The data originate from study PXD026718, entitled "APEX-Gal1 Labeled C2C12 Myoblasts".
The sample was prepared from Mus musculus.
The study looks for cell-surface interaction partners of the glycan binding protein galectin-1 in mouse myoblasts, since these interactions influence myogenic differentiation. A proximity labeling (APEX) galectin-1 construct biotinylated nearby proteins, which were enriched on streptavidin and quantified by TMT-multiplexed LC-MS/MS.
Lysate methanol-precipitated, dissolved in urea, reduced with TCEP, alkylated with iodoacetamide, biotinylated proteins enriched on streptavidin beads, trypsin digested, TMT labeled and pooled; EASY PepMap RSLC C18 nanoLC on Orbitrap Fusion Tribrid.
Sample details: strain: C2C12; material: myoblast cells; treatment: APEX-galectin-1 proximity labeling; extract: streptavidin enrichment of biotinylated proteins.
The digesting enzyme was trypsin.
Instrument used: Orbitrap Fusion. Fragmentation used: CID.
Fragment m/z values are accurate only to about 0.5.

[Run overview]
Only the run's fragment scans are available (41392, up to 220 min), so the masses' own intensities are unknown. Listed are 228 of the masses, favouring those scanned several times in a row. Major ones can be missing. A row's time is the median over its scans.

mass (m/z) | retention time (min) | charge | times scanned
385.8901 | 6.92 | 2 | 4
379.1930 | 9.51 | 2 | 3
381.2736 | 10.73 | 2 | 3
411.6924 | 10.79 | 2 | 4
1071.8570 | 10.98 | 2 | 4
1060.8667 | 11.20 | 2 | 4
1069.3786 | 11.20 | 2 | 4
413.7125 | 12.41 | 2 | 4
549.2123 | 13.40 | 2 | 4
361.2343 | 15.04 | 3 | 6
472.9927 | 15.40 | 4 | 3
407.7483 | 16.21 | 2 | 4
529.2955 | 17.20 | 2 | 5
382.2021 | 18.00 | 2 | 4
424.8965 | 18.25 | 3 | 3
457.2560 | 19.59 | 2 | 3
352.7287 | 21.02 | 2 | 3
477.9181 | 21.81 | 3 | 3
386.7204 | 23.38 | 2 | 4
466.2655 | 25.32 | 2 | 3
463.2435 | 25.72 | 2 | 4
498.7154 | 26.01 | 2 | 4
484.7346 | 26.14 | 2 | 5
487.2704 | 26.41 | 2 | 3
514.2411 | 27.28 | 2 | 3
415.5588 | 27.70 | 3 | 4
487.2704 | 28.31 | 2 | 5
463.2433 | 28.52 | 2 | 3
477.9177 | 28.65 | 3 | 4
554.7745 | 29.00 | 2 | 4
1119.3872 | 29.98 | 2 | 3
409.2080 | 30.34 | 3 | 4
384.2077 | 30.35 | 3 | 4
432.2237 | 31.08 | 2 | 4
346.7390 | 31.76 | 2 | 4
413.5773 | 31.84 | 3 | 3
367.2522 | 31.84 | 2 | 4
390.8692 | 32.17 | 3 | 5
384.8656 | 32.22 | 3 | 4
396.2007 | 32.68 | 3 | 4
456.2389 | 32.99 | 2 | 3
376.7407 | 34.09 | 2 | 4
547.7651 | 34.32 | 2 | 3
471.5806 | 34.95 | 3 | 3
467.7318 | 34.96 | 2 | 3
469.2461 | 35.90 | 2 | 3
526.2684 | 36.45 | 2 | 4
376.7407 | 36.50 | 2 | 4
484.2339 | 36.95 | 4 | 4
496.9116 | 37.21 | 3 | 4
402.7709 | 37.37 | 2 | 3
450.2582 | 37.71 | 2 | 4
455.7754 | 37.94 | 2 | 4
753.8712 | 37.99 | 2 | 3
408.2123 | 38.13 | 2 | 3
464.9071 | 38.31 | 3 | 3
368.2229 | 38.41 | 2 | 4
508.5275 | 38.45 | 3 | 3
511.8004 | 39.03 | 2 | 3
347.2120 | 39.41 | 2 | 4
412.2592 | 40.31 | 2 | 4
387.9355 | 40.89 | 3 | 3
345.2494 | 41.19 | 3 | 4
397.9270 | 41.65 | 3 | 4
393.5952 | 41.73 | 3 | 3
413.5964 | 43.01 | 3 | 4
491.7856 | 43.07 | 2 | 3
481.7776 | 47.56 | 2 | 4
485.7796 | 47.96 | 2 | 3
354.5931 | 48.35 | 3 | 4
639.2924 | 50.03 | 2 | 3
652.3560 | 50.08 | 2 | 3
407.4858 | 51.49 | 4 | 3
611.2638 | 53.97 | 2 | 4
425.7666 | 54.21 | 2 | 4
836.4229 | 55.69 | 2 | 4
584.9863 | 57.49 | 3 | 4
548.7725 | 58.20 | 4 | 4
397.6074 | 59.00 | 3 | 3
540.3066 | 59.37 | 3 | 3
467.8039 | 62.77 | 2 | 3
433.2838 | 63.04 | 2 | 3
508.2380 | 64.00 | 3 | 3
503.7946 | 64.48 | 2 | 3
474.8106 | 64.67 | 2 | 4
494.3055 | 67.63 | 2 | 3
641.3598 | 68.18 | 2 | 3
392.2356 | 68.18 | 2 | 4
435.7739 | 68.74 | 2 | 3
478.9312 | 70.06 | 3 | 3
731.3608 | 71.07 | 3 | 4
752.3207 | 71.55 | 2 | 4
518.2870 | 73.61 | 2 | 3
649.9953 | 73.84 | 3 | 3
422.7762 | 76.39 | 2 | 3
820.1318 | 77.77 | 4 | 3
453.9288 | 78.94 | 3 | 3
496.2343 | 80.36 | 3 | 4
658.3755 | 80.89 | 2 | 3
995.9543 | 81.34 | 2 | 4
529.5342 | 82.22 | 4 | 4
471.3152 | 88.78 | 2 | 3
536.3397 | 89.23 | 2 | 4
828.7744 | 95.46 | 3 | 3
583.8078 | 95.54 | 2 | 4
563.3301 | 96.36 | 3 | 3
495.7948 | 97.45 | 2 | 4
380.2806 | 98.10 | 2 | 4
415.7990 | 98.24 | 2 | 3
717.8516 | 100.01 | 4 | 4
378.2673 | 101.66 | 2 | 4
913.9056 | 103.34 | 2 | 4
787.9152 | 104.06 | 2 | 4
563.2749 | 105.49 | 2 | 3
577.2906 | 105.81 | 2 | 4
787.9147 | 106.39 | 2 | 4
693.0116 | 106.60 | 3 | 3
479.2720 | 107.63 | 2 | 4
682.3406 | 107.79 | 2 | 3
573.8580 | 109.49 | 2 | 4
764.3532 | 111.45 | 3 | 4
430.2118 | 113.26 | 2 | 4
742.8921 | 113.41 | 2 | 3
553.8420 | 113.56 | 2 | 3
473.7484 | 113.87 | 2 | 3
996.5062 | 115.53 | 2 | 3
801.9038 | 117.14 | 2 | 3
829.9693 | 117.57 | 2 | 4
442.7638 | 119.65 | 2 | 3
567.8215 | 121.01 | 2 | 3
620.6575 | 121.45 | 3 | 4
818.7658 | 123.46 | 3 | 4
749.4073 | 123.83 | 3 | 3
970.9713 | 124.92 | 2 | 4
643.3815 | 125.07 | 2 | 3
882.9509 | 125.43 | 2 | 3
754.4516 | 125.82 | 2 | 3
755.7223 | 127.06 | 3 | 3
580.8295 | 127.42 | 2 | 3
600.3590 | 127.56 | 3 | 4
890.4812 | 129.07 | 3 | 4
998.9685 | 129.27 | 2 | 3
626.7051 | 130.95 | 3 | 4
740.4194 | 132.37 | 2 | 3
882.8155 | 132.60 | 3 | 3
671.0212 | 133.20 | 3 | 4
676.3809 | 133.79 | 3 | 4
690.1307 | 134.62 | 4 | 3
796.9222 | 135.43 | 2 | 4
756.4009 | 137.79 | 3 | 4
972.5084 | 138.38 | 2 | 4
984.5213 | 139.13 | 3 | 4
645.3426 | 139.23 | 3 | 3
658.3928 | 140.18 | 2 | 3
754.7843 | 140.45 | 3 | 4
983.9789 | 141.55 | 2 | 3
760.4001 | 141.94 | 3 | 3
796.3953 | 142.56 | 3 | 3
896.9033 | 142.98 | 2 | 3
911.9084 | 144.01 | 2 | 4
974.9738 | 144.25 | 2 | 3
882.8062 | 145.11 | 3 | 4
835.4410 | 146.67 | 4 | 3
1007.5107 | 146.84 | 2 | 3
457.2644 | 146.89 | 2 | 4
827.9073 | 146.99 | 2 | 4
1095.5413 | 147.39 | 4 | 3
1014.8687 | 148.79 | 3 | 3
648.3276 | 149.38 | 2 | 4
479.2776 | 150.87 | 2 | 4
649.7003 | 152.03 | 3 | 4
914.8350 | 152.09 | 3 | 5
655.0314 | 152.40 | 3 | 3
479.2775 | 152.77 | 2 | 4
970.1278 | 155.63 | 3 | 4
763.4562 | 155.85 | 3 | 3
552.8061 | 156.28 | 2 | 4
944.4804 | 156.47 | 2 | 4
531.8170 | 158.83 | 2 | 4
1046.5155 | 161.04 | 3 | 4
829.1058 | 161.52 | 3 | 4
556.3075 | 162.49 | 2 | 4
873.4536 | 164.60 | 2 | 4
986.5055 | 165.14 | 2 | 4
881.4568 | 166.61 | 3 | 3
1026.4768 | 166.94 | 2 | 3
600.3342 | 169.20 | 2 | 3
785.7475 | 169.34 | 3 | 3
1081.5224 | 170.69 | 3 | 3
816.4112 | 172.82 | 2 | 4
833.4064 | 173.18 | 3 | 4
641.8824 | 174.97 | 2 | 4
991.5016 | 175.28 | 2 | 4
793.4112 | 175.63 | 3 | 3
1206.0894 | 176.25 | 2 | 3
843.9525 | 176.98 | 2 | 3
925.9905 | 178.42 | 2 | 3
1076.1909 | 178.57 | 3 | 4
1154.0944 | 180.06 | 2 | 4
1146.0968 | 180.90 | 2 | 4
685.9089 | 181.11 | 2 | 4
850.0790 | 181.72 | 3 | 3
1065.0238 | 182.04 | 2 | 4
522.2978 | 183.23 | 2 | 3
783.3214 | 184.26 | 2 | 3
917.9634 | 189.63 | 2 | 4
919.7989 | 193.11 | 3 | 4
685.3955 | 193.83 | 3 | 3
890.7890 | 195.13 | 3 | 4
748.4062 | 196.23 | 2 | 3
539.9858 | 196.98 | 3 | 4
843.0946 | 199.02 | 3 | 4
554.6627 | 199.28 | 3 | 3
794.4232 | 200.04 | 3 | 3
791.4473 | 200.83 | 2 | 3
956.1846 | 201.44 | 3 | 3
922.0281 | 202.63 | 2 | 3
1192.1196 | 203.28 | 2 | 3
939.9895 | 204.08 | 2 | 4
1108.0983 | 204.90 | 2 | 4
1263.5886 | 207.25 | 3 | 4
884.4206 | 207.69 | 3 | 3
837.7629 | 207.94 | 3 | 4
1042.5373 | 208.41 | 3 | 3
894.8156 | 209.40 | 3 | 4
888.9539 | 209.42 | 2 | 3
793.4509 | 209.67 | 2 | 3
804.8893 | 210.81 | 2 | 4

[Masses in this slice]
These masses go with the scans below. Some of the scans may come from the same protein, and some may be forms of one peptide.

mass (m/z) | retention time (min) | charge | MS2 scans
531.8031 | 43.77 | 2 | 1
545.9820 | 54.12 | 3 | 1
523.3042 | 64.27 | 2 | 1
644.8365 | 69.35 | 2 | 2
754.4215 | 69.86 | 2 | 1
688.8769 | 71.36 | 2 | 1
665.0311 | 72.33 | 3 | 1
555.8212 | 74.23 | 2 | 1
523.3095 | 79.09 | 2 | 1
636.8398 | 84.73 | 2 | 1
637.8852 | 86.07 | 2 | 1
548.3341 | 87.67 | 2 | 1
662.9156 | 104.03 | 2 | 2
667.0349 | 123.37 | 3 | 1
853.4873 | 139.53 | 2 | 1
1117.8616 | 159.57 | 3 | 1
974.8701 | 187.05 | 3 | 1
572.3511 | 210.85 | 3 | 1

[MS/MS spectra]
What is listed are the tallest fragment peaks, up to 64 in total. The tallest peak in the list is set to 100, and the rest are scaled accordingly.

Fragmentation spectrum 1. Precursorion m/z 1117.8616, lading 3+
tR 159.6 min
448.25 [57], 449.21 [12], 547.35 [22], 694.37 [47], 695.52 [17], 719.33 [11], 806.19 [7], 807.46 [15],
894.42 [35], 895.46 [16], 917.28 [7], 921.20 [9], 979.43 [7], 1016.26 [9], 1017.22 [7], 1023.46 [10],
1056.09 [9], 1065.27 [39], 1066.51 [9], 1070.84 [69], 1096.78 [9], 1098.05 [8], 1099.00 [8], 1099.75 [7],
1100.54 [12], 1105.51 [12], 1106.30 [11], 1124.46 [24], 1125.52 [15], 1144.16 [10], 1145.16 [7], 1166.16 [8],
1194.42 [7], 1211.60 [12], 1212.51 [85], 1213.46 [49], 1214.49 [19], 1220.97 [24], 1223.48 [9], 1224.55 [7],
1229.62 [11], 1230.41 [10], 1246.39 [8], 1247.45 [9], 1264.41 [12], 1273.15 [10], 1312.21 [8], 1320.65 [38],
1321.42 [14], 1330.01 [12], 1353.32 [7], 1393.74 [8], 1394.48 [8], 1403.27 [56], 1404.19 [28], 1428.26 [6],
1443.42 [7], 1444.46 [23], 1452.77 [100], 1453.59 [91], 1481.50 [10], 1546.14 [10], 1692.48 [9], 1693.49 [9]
Peak assignments:
- y4, 448.25
- y5, 547.35
- y6, 694.37
- y7, 807.46
- y8, 894.42
- y9, 1023.46
- y10, 1124.46
- y11, 1223.48
- y17++, 921.20
- y20++, 1070.84
- y21++, 1144.16
- b5, 719.33
- b10, 1212.51
- b19++, 1065.27
- b22++, 1229.62
- b23++, 1273.15
- b24++, 1330.01
- b25++, 1403.27
- b26++, 1452.77
- b27++, 1481.50
- b28++, 1546.14
- b10-H2O, 1194.42
- b19-H2O++, 1056.09
- b20-H2O++, 1105.51
- b24-H2O++, 1320.65
- y4 13C, 449.21
- y6 13C, 695.52
- y8 13C, 895.46
- y10 13C, 1125.52
- b10 13C, 1213.46
- y11 13C, 1224.55
Proposed sequence: [TMT6plex]-GLTFASDGSFPSDEGSSQEVTESLFVGESR
Certainty: 0.90
Protein: Cell surface hyaluronidase (Cemip2, Q5FWI3)

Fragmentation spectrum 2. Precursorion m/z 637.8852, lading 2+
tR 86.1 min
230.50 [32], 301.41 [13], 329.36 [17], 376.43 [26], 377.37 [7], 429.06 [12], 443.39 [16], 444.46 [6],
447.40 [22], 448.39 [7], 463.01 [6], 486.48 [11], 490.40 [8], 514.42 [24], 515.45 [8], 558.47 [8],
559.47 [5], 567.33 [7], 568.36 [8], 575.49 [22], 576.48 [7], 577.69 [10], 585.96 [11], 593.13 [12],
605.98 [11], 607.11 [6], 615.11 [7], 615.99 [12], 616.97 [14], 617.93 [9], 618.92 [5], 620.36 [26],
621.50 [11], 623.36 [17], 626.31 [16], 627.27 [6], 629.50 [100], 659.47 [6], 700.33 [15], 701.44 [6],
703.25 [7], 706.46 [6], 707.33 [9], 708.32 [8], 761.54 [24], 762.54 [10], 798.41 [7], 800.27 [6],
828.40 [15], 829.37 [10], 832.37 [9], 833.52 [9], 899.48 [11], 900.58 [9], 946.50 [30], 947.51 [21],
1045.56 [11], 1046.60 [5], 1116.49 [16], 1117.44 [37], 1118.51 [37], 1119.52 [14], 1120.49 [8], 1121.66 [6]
Peak assignments:
- y1, 376.43
- y2, 447.40
- y3, 575.49
- y4, 761.54
- y6, 946.50
- b1, 329.36
- b2, 443.39
- b3, 514.42
- b5, 828.40
- b6, 899.48
- y3-NH3, 558.47
- a1, 301.41
- a3, 486.48
- y1 13C, 377.37
- b2 13C, 444.46
- y2 13C, 448.39
- b3 13C, 515.45
- y3 13C, 576.48
- y4 13C, 762.54
- b5 13C, 829.37
- y6 13C, 947.51
Proposed sequence: [TMT6plex]-VNAWQAK[TMT6plex]
Certainty: 0.99
Protein: Coagulation factor V (F5, O88783)

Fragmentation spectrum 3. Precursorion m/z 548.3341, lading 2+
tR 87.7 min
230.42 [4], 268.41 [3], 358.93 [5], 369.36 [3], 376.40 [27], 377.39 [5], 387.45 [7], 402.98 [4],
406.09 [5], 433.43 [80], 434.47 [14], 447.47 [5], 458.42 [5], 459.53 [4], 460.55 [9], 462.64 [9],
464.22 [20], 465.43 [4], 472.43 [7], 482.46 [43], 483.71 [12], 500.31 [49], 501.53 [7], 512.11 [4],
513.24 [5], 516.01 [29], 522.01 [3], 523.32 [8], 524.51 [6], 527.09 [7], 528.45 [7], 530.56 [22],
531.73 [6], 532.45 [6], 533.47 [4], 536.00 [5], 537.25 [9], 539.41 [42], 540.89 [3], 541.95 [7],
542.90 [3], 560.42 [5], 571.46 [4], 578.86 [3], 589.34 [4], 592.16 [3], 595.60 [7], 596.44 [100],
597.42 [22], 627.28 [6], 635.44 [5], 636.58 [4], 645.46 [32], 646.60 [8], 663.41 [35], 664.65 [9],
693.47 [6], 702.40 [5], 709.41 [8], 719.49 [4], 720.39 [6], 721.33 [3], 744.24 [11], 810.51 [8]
Peak assignments:
- y1, 376.40
- y2, 433.43
- y3, 596.44
- y4, 709.41
- y5, 810.51
- y6++, 462.64
- b5, 500.31
- b6, 663.41
- b7, 720.39
- b6-H2O, 645.46
- b7-H2O, 702.40
- a6, 635.44
- precursor-H2O++, 539.41
- y1 13C, 377.39
- y2 13C, 434.47
- y3 13C, 597.42
- b6-H2O 13C, 646.60
- b7 13C, 721.33
Proposed sequence: ATITLYGK[TMT6plex]
Certainty: 0.99
Protein: Cell surface hyaluronidase (Cemip2, Q5FWI3)

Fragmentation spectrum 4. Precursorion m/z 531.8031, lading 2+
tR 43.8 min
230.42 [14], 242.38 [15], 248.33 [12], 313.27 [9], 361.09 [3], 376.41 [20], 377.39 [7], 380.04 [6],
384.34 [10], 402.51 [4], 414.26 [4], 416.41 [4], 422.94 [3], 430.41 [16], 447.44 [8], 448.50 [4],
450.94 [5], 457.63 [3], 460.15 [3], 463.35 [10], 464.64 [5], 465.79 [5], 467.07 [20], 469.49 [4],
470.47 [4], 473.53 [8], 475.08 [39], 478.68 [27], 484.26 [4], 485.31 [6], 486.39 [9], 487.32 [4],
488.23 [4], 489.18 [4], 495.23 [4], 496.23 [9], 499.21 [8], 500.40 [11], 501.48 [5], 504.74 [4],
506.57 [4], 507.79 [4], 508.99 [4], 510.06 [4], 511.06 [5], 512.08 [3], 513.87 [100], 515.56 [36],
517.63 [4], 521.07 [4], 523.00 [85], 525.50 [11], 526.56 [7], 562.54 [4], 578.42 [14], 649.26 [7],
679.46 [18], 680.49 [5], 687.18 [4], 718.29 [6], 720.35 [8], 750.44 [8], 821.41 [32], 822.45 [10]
Peak assignments:
- y1, 376.41
- y2, 463.35
- y3, 578.42
- y4, 679.46
- y5, 750.44
- y6, 821.41
- b2, 242.38
- b3, 313.27
- b4, 384.34
- b5, 485.31
- precursor-H2O++, 523.00
- y1 13C, 377.39
- y4 13C, 680.49
- y6 13C, 822.45
Proposed sequence: IQAATDSK[TMT6plex]
Certainty: 0.99
Protein: Cell surface hyaluronidase (Cemip2, Q5FWI3)

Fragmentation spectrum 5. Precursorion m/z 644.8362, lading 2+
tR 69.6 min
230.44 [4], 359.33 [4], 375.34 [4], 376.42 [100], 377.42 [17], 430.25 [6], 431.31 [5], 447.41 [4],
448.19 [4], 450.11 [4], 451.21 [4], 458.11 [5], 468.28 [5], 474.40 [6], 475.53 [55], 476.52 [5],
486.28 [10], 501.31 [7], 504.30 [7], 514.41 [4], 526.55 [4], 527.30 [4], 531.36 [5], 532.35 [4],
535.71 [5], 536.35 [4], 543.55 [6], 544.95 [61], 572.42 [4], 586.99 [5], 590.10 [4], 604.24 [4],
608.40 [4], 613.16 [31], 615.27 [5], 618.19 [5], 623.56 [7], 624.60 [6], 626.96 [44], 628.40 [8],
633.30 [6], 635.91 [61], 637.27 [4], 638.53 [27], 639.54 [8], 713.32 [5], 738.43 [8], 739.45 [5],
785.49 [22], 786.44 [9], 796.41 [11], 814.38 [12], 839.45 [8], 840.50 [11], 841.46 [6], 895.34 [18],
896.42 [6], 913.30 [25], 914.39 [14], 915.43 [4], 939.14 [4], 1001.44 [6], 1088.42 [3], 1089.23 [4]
Peak assignments:
- y1, 376.42
- y2, 475.53
- y3, 638.53
- y4, 785.49
- y6, 1001.44
- y7++, 544.95
- b4, 375.34
- b5, 504.30
- b7, 814.38
- b8, 913.30
- y1-NH3, 359.33
- b5-H2O, 486.28
- b6-H2O, 633.30
- b7-H2O, 796.41
- b8-H2O, 895.34
- precursor-H2O++, 635.91
- y1 13C, 377.42
- y2 13C, 476.52
- y3 13C, 639.54
- y4 13C, 786.44
- b8-H2O 13C, 896.42
Proposed sequence: SLSSEM[Oxidation]YVK[TMT6plex]
Certainty: 0.99
Protein: Coagulation factor V (F5, O88783)

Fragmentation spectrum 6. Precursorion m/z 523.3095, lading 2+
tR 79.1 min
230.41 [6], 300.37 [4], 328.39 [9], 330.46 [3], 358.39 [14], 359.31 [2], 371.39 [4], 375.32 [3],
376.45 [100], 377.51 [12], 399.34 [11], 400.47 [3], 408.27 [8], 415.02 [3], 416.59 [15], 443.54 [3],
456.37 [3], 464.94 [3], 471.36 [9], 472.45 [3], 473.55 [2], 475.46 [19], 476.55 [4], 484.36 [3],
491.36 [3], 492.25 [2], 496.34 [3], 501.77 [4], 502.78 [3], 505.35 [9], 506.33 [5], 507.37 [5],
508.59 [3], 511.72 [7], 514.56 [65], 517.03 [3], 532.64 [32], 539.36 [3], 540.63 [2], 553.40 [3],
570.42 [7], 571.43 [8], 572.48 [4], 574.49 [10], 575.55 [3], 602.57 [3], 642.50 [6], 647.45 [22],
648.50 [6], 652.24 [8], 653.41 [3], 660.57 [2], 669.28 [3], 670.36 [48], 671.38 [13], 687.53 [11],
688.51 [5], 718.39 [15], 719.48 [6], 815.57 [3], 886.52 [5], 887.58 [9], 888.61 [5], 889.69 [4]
Peak assignments:
- y1, 376.45
- y2, 475.46
- y3, 532.64
- y4, 647.45
- y5, 718.39
- y6++, 416.59
- b3, 328.39
- b4, 399.34
- b6, 571.43
- b7, 670.36
- y1-H2O, 358.39
- b5-H2O, 496.34
- b6-H2O, 553.40
- a3, 300.37
- precursor-H2O++, 514.56
- y1 13C, 377.51
- b4 13C, 400.47
- y2 13C, 476.55
- b6 13C, 572.48
- y4 13C, 648.50
- b7 13C, 671.38
- y5 13C, 719.48
Proposed sequence: VDIADGVK[TMT6plex]
Certainty: 0.99
Protein: Cell surface hyaluronidase (Cemip2, Q5FWI3)

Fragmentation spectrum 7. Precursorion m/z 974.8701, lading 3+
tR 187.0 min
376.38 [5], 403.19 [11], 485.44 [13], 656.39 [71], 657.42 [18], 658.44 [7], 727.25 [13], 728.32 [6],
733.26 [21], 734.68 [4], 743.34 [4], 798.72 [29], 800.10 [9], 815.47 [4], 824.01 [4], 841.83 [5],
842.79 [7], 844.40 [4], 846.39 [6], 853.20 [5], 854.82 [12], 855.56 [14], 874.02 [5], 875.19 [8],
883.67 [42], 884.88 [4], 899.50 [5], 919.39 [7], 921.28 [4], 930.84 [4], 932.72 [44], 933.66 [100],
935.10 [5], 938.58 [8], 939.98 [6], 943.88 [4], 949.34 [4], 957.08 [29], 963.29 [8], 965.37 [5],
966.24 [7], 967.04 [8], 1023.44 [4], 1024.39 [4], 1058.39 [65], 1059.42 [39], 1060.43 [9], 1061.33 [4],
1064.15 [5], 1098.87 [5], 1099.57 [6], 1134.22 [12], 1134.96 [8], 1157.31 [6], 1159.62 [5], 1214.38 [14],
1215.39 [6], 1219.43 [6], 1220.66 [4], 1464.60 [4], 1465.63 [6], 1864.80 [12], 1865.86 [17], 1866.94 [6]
Peak assignments:
- y6, 656.39
- y7, 727.25
- y10, 1058.39
- y12, 1214.38
- b3, 485.44
- b9, 1023.44
- b14++, 798.72
- b15++, 854.82
- b16++, 883.67
- b17, 1864.80
- b17++, 932.72
- b20++, 1098.87
- b21++, 1134.22
- a8, 938.58
- y6 13C, 657.42
- y7 13C, 728.32
- y10 13C, 1059.42
- y12 13C, 1215.39
Proposed sequence: [TMT6plex]-AALPGDVLGPVTQFLGVPYAAPPTGER
Certainty: 0.90
Protein: Neuroligin 4-like (Nlgn4l, B0F2B4)

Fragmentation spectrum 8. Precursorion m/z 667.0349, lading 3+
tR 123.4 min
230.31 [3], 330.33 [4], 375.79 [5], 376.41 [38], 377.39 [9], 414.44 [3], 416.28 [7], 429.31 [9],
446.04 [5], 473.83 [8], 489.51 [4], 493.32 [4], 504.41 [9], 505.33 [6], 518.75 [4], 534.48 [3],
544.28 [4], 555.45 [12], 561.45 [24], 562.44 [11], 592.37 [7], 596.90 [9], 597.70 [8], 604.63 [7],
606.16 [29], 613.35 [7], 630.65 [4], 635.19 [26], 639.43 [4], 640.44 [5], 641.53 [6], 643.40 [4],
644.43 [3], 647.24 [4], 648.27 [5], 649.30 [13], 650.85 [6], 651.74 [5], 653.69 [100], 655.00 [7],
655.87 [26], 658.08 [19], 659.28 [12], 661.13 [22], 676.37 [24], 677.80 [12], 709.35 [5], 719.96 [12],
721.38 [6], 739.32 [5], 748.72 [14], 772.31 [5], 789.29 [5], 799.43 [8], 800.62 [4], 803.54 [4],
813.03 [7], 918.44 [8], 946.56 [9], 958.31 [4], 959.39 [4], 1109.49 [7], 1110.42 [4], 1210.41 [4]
Peak assignments:
- y1, 376.41
- y2, 504.41
- y3, 561.45
- y4, 676.37
- b2, 414.44
- b4, 613.35
- b6, 799.43
- b7, 946.56
- b7++, 473.83
- b8++, 555.45
- b9++, 606.16
- b11++, 719.96
- b12++, 748.72
- b9-H2O++, 596.90
- b10-H2O++, 653.69
- b13-H2O++, 803.54
- precursor-H2O+++, 661.13
- y1 13C, 377.39
- y3 13C, 562.44
- b6 13C, 800.62
Proposed sequence: [TMT6plex]-ALAQGEFYTLDGQK[TMT6plex]
Certainty: 0.99
Protein: Cell surface hyaluronidase (Cemip2, Q5FWI3)

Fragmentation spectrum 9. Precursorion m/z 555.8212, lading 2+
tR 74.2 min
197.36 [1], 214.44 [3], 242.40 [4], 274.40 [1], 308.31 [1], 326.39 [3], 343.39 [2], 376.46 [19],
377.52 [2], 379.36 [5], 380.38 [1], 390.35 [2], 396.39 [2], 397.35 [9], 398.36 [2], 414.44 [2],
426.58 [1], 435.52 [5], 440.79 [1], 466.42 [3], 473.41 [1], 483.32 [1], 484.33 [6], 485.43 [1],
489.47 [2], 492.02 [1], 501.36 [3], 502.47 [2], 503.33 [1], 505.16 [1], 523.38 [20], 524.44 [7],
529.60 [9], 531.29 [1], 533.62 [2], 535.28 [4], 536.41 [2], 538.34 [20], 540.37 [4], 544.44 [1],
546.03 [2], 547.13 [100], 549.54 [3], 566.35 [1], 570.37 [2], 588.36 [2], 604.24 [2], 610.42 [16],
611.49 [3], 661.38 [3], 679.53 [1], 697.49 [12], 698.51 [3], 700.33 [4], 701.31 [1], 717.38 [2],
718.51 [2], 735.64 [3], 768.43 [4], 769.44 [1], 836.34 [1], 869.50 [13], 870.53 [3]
Peak assignments:
- y1, 376.46
- y2, 523.38
- y3, 610.42
- y4, 697.49
- y5, 768.43
- y6, 869.50
- y6++, 435.52
- b2, 242.40
- b5, 501.36
- b6, 588.36
- b7, 735.64
- b3-NH3, 326.39
- b4-NH3, 397.35
- b5-NH3, 484.33
- b6-H2O, 570.37
- precursor-H2O++, 547.13
- y1 13C, 377.52
- b4-NH3 13C, 398.36
- b5-NH3 13C, 485.43
- y2 13C, 524.44
- y3 13C, 611.49
- y4 13C, 698.51
- y5 13C, 769.44
- y6 13C, 870.53
Proposed sequence: QITASSFK[TMT6plex]
Certainty: 0.99
Protein: Coagulation factor V (F5, O88783)

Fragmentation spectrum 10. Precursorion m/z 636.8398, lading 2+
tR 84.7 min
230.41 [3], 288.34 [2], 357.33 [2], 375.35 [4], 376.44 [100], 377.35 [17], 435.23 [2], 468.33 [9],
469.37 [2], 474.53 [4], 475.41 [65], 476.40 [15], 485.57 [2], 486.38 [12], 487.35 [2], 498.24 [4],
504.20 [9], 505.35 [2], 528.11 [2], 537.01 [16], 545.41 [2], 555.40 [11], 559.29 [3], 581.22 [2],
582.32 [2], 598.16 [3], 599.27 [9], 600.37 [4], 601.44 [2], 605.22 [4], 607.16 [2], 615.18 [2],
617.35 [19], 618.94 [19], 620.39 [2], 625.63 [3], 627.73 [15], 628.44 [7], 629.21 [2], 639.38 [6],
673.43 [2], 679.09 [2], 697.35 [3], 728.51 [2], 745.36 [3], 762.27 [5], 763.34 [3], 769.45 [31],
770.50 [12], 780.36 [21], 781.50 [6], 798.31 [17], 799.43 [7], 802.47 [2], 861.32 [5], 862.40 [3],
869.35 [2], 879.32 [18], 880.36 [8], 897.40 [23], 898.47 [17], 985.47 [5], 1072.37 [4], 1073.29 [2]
Compared with scan 5, this peptide measures about 15.99 Da lighter. The peaks in common include scan 5's b5, y1 and y2. Moved by the same mass, divided by the ion's charge: that scan's b7 to 798.31, b8 to 897.40, y4 to 769.45, y6 to 985.47, y7++ to 537.01.
Peak assignments:
- y1, 376.44
- y2, 475.41
- y4, 769.45
- y5, 898.47
- y6, 985.47
- y7++, 537.01
- b5, 504.20
- b7, 798.31
- b8, 897.40
- y3-H2O, 620.39
- b6-H2O, 617.35
- b7-H2O, 780.36
- b8-H2O, 879.32
- precursor-H2O++, 627.73
- y1 13C, 377.35
- y2 13C, 476.40
- b5 13C, 505.35
- y4 13C, 770.50
- b7-H2O 13C, 781.50
- b7 13C, 799.43
- b8-H2O 13C, 880.36
Proposed sequence: SLSSEMYVK[TMT6plex]
Certainty: 0.99
Protein: Coagulation factor V (F5, O88783)

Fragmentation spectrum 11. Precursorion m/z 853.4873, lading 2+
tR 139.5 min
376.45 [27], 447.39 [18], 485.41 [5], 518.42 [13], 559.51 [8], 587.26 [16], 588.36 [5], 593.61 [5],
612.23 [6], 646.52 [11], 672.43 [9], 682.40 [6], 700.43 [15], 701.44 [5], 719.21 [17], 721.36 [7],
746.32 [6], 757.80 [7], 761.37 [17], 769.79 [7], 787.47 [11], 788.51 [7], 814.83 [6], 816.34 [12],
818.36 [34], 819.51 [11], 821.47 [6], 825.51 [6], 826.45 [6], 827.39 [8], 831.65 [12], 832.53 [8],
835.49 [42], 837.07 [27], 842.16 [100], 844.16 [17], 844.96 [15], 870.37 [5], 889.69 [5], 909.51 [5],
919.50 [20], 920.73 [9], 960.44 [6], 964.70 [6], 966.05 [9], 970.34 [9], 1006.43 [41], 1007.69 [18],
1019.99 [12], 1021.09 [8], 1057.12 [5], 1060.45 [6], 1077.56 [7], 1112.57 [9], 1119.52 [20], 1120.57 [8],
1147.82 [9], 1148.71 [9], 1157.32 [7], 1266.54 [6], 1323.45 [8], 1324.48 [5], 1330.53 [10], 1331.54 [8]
Peak assignments:
- y1, 376.45
- y2, 447.39
- y3, 518.42
- y4, 646.52
- y5, 761.37
- y6, 818.36
- y7, 919.50
- y8, 1006.43
- y9, 1119.52
- y10, 1266.54
- y12++, 719.21
- b6, 587.26
- b7, 700.43
- b8, 787.47
- b11, 1060.45
- b14, 1330.53
- b7-H2O, 682.40
- b9-H2O, 870.37
- a7, 672.43
- b6 13C, 588.36
- b7 13C, 701.44
- b8 13C, 788.51
- y6 13C, 819.51
- y9 13C, 1120.57
- b14 13C, 1331.54
Proposed sequence: LGVLGFLSTGDQAAK[TMT6plex]
Certainty: 0.99
Protein: Neuroligin 4-like (Nlgn4l, B0F2B4) (or a close relative)

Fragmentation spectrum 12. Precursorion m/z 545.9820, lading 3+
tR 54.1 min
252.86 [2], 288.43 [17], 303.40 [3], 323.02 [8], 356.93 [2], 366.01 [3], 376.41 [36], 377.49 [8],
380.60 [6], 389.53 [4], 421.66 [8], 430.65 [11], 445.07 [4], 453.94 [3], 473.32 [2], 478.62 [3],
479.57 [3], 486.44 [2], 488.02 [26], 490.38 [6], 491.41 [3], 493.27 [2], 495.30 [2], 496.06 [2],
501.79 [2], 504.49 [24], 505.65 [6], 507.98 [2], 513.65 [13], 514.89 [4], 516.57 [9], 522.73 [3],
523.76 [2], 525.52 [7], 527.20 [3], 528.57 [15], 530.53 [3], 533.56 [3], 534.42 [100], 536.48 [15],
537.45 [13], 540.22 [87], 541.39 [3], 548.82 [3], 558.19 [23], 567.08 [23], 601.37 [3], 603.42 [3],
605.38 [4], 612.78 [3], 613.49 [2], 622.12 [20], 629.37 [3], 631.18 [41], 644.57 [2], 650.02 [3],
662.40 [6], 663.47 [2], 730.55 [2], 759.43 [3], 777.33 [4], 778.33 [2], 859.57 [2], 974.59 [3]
Peak assignments:
- y1, 376.41
- y3, 605.38
- y4, 662.40
- y5++, 389.53
- y6++, 453.94
- b5, 730.55
- b5++, 366.01
- b6, 859.57
- b6++, 430.65
- b7, 974.59
- b7++, 488.02
- b9++, 567.08
- b10++, 631.18
- y2-H2O, 486.44
- b6-H2O++, 421.66
- b9-H2O++, 558.19
- b10-H2O++, 622.12
- y2 or y7++, 504.49
- b8++ or b3, 516.57
- precursor-H2O+++, 540.22
- y1 13C, 377.49
- y4 13C, 663.47
Proposed sequence: K[TMT6plex]GTLTEDGTQK[TMT6plex]
Certainty: 0.80
Next best: [TMT6plex]-KGTLTEDGTQK[TMT6plex] (0.10)
Same sequence; the site is what is uncertain.
Protein: Coagulation factor V (F5, O88783)

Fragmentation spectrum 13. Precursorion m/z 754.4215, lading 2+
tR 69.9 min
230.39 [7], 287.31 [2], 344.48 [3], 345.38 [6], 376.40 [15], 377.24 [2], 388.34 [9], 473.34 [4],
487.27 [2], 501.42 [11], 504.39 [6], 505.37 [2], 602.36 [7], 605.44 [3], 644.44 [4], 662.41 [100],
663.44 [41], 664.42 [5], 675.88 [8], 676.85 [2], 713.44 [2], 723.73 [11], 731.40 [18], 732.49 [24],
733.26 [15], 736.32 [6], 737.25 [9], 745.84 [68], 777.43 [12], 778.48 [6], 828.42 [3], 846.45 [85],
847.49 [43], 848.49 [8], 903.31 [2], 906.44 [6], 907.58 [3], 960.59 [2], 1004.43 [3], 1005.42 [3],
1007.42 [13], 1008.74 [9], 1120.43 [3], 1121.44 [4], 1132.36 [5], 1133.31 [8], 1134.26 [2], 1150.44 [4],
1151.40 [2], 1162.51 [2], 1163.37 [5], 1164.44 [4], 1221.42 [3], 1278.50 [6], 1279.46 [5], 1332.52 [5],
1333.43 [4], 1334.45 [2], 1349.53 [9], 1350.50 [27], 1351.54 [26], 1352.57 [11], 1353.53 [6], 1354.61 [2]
Peak assignments:
- y1, 376.40
- y2, 504.39
- y3, 605.44
- y4, 662.41
- y5, 777.43
- y6, 906.44
- y7, 1007.42
- b1, 287.31
- b2, 388.34
- b3, 501.42
- b4, 602.36
- b5, 731.40
- b6, 846.45
- b8, 1004.43
- y2-NH3, 487.27
- y4-H2O, 644.44
- b5-H2O, 713.44
- b6-H2O, 828.42
- a3, 473.34
- precursor-H2O++, 745.84
- y1 13C, 377.24
- y2 13C, 505.37
- y4 13C, 663.44
- y5 13C, 778.48
- b6 13C, 847.49
- y6 13C, 907.58
Proposed sequence: [TMT6plex]-GTLTEDGTQK[TMT6plex]
Certainty: 0.99
Protein: Coagulation factor V (F5, O88783)

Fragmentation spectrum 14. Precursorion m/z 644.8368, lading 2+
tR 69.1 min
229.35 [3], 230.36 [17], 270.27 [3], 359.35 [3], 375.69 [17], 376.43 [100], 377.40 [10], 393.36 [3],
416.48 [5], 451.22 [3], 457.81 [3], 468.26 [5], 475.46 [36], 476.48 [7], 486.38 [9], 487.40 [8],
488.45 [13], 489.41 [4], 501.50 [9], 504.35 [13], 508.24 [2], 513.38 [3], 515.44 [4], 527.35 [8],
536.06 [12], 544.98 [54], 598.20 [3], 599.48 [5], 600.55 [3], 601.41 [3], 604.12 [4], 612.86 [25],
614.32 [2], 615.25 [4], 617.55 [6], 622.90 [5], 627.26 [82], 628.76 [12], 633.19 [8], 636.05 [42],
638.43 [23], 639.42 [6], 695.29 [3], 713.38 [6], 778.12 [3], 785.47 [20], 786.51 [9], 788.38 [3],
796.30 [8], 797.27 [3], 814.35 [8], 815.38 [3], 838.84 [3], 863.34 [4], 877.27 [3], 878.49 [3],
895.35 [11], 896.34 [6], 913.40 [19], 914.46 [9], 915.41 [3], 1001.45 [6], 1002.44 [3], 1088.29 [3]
Same precursor as scan 5. The peaks in common include scan 5's b7, b8, y1, y2, y3, y4, y6 and y7++.
Peak assignments:
- y1, 376.43
- y2, 475.46
- y3, 638.43
- y4, 785.47
- y4++, 393.36
- y5, 914.46
- y5++, 457.81
- y6, 1001.45
- y6++, 501.50
- y7++, 544.98
- y8++, 601.41
- b5, 504.35
- b7, 814.35
- b8, 913.40
- y1-NH3, 359.35
- b3-H2O, 270.27
- b5-H2O, 486.38
- b6-H2O, 633.19
- b7-H2O, 796.30
- b8-H2O, 895.35
- precursor-H2O++, 636.05
- y1 13C, 377.40
- y2 13C, 476.48
- y3 13C, 639.42
- y4 13C, 786.51
- b7-H2O 13C, 797.27
- b7 13C, 815.38
- b8-H2O 13C, 896.34
- y5 13C, 915.41
- y6 13C, 1002.44
Proposed sequence: SLSSEM[Oxidation]YVK[TMT6plex]
Certainty: 0.99
Protein: Coagulation factor V (F5, O88783)

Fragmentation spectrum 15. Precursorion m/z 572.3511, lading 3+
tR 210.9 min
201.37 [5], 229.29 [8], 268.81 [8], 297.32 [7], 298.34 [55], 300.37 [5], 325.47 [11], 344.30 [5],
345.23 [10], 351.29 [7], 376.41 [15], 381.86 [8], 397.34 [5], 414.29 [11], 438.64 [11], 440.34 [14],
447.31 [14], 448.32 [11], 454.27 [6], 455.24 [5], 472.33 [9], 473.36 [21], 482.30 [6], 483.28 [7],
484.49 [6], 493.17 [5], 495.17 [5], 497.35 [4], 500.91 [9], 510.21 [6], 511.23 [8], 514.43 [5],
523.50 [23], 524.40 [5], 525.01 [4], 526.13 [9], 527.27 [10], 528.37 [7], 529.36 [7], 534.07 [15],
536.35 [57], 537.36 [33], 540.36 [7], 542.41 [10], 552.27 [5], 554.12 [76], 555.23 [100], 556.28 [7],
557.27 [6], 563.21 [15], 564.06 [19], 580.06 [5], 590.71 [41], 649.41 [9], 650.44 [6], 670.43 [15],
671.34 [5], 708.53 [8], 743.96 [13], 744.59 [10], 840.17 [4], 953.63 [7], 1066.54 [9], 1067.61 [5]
Peak assignments:
- y1, 376.41
- y2, 536.35
- y2++, 268.81
- y3, 649.41
- y3++, 325.47
- y4++, 381.86
- y5++, 438.64
- y7++, 523.50
- y8++, 580.06
- y11++, 708.53
- y12++, 743.96
- b2, 229.29
- b3, 300.37
- b10, 953.63
- b11, 1066.54
- b11++, 534.07
- b12++, 590.71
- b11-H2O++, 525.01
- b7 or b13++, 670.43
- b11 13C, 1067.61
Proposed sequence: DIASGLIGLLLIC[Carbamidomethyl]K[TMT6plex]
Certainty: 0.99
Protein: Coagulation factor V (F5, O88783)

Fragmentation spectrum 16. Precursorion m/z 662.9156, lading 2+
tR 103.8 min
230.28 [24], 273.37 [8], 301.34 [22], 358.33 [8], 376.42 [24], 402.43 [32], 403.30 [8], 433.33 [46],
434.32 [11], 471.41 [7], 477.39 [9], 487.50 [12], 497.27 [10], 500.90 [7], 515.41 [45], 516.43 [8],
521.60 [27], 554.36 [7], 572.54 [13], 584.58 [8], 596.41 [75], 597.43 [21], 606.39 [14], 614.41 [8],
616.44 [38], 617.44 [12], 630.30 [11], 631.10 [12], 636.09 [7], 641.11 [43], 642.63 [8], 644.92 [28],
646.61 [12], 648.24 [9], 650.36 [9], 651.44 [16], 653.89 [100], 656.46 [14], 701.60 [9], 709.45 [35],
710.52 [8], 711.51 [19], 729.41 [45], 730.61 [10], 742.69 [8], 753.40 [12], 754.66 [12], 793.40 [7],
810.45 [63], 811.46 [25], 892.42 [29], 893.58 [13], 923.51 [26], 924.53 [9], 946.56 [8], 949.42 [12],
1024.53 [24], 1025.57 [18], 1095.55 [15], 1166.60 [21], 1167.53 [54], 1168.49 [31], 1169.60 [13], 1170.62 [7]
Compared with scan 3, the neutral mass is about 229.16 Da heavier. The peaks in common include scan 3's y1, y2, y3, y4 and y5. Shifted by that mass: scan 3's b5 to 729.41, b6 to 892.42, b7 to 949.42.
Peak assignments:
- y1, 376.42
- y2, 433.33
- y3, 596.41
- y4, 709.45
- y5, 810.45
- y6, 923.51
- y7, 1024.53
- b1, 301.34
- b2, 402.43
- b3, 515.41
- b4, 616.44
- b5, 729.41
- b6, 892.42
- b7, 949.42
- y1-H2O, 358.33
- y5-NH3, 793.40
- b3-H2O, 497.27
- b5-H2O, 711.51
- a1, 273.37
- a3, 487.50
- precursor-H2O++, 653.89
- b2 13C, 403.30
- y2 13C, 434.32
- b3 13C, 516.43
- y3 13C, 597.43
- b4 13C, 617.44
- y4 13C, 710.52
- b5 13C, 730.61
- y5 13C, 811.46
- b6 13C, 893.58
- y6 13C, 924.53
- y7 13C, 1025.57
Proposed sequence: [TMT6plex]-ATITLYGK[TMT6plex]
Certainty: 0.99
Protein: Cell surface hyaluronidase (Cemip2, Q5FWI3)

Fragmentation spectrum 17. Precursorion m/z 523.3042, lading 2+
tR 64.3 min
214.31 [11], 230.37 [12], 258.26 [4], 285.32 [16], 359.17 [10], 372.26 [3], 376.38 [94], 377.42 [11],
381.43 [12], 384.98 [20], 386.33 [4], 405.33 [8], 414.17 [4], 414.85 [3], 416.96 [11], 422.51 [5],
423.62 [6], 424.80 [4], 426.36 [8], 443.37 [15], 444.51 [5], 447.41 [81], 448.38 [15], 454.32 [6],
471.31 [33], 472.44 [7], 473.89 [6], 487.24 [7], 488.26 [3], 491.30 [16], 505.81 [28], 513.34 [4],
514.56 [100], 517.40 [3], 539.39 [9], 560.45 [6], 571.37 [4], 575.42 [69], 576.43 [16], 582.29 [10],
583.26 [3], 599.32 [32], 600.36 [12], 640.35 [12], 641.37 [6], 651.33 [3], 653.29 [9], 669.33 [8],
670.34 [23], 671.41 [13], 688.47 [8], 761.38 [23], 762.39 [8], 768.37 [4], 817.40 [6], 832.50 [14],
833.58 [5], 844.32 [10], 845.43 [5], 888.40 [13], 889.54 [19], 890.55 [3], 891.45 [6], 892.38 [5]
Compared with scan 2, the neutral mass is about 229.16 Da lighter. The peaks in common include scan 2's y1, y2, y3 and y4. Moved by the same mass: that scan's b3 to 285.32, b5 to 599.32, b6 to 670.34.
Peak assignments:
- y1, 376.38
- y2, 447.41
- y3, 575.42
- y4, 761.38
- y4++, 381.43
- y5, 832.50
- y5++, 416.96
- y6++, 473.89
- b3, 285.32
- b4, 471.31
- b5, 599.32
- b6, 670.34
- b4-NH3, 454.32
- b5-NH3, 582.29
- b6-NH3, 653.29
- a5, 571.37
- precursor-H2O++, 514.56
- y1 13C, 377.42
- y2 13C, 448.38
- b4 13C, 472.44
- y3 13C, 576.43
- b5-NH3 13C, 583.26
- b5 13C, 600.36
- b6 13C, 671.41
- y4 13C, 762.39
- y5 13C, 833.58
Proposed sequence: VNAWQAK[TMT6plex]
Certainty: 0.99
Protein: Coagulation factor V (F5, O88783)

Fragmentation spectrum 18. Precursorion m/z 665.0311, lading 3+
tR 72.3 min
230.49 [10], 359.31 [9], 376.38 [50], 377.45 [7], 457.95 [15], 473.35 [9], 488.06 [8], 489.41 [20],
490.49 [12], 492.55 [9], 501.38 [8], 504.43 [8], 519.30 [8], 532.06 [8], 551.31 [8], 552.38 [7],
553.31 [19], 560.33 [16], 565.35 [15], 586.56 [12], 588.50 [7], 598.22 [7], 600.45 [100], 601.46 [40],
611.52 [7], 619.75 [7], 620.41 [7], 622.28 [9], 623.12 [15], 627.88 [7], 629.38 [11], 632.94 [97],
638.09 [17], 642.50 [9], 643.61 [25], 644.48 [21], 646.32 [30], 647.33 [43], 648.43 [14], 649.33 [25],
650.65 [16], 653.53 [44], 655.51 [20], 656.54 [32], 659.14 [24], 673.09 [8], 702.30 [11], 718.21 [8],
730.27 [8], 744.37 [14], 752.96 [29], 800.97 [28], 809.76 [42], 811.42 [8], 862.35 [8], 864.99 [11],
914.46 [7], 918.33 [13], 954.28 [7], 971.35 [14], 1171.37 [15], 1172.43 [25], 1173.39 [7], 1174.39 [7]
Peak assignments:
- y1, 376.38
- y2, 489.41
- y3, 649.33
- b2, 473.35
- b6, 914.46
- b6++, 457.95
- b7++, 501.38
- b8++, 565.35
- b9++, 622.28
- b10++, 673.09
- b11++, 752.96
- b12++, 809.76
- y1-NH3, 359.31
- precursor-H2O+++, 659.14
- y1 13C, 377.45
Proposed sequence: K[TMT6plex]DAQELSQNTC[Carbamidomethyl]IK[TMT6plex]
Certainty: 0.75
Next best: [TMT6plex]-KDAQELSQNTC[Carbamidomethyl]IK[TMT6plex] (0.15)
Same sequence; the site is what is uncertain.
Protein: Nucleolar RNA helicase 2 (Ddx21, Q9JIK5)

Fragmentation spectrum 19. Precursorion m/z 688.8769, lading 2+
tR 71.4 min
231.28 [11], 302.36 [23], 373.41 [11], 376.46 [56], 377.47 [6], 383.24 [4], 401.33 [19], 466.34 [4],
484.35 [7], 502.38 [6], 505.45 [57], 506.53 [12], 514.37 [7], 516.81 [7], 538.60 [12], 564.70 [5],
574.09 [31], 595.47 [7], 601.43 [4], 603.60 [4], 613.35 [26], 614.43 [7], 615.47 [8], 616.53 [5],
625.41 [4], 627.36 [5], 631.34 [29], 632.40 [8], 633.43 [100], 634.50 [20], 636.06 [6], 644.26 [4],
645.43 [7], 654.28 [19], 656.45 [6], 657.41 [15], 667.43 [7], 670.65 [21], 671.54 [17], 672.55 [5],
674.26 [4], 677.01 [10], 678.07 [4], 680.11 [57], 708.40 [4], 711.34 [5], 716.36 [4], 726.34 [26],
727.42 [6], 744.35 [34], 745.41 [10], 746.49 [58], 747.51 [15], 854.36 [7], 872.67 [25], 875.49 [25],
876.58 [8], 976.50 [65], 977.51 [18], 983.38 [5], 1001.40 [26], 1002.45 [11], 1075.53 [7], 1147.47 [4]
Peak assignments:
- y1, 376.46
- y2, 505.45
- y3, 633.43
- y4, 746.49
- y5, 875.49
- y6, 976.50
- y7, 1075.53
- y7++, 538.60
- y8++, 574.09
- b2, 231.28
- b3, 302.36
- b4, 401.33
- b5, 502.38
- b6, 631.34
- b7, 744.35
- b8, 872.67
- b9, 1001.40
- y3-H2O, 615.47
- b4-H2O, 383.24
- b5-H2O, 484.35
- b6-H2O, 613.35
- b7-H2O, 726.34
- b8-H2O, 854.36
- b9-H2O, 983.38
- a4, 373.41
- precursor-H2O++, 680.11
- y1 13C, 377.47
- y2 13C, 506.53
- b6-H2O 13C, 614.43
- b6 13C, 632.40
- y3 13C, 634.50
- b7-H2O 13C, 727.42
- b7 13C, 745.41
- y4 13C, 747.51
- y5 13C, 876.58
- y6 13C, 977.51
- b9 13C, 1002.45
Proposed sequence: TEAVTEIQEK[TMT6plex]
Certainty: 0.99
Protein: Nucleolar RNA helicase 2 (Ddx21, Q9JIK5)

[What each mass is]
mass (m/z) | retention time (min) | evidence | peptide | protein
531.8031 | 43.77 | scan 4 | IQAATDSK[TMT6plex] | Cemip2
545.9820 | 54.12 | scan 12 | K[TMT6plex]GTLTEDGTQK[TMT6plex] (site uncertain) | F5
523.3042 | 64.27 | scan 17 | VNAWQAK[TMT6plex] | F5
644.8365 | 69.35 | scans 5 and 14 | SLSSEM[Oxidation]YVK[TMT6plex] | F5
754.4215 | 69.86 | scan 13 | [TMT6plex]-GTLTEDGTQK[TMT6plex] | F5
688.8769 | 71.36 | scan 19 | TEAVTEIQEK[TMT6plex] | Ddx21
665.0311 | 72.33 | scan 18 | K[TMT6plex]DAQELSQNTC[Carbamidomethyl]IK[TMT6plex] (site uncertain) | Ddx21
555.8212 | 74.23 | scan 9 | QITASSFK[TMT6plex] | F5
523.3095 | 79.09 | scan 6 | VDIADGVK[TMT6plex] | Cemip2
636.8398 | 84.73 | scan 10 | SLSSEMYVK[TMT6plex] | F5
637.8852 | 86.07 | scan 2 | [TMT6plex]-VNAWQAK[TMT6plex] | F5
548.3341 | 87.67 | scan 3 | ATITLYGK[TMT6plex] | Cemip2
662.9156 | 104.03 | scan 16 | [TMT6plex]-ATITLYGK[TMT6plex] | Cemip2
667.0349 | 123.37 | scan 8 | [TMT6plex]-ALAQGEFYTLDGQK[TMT6plex] | Cemip2
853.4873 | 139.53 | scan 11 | LGVLGFLSTGDQAAK[TMT6plex] | Nlgn4l (or a close relative)
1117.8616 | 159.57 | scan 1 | [TMT6plex]-GLTFASDGSFPSDEGSSQEVTESLFVGESR | Cemip2
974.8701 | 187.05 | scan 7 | [TMT6plex]-AALPGDVLGPVTQFLGVPYAAPPTGER | Nlgn4l
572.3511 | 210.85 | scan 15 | DIASGLIGLLLIC[Carbamidomethyl]K[TMT6plex] | F5

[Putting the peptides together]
- Scans 1, 3, 4, 6, 8 and 16: 5 peptides of Cell surface hyaluronidase (Cemip2, Q5FWI3). These scans cover residues 200-207, 377-390, 410-417, 807-836 and 1154-1161 of its 1383 residues.
- Scans 2, 5, 9, 10, 12, 13, 14, 15 and 17: 6 peptides of Coagulation factor V (F5, O88783). These scans cover residues 194-204, 512-525, 2040-2047, 2068-2074 and 2102-2110 of its 2183 residues.
- Scans 7 and 11: 2 peptides of Neuroligin 4-like (Nlgn4l, B0F2B4). These scans cover residues 43-69 and 214-228 of its 945 residues. 1 of the peptides could also come from a close relative.
- Scans 18 and 19: 2 peptides of Nucleolar RNA helicase 2 (Ddx21, Q9JIK5). These scans cover residues 521-533 and 759-768 of its 851 residues.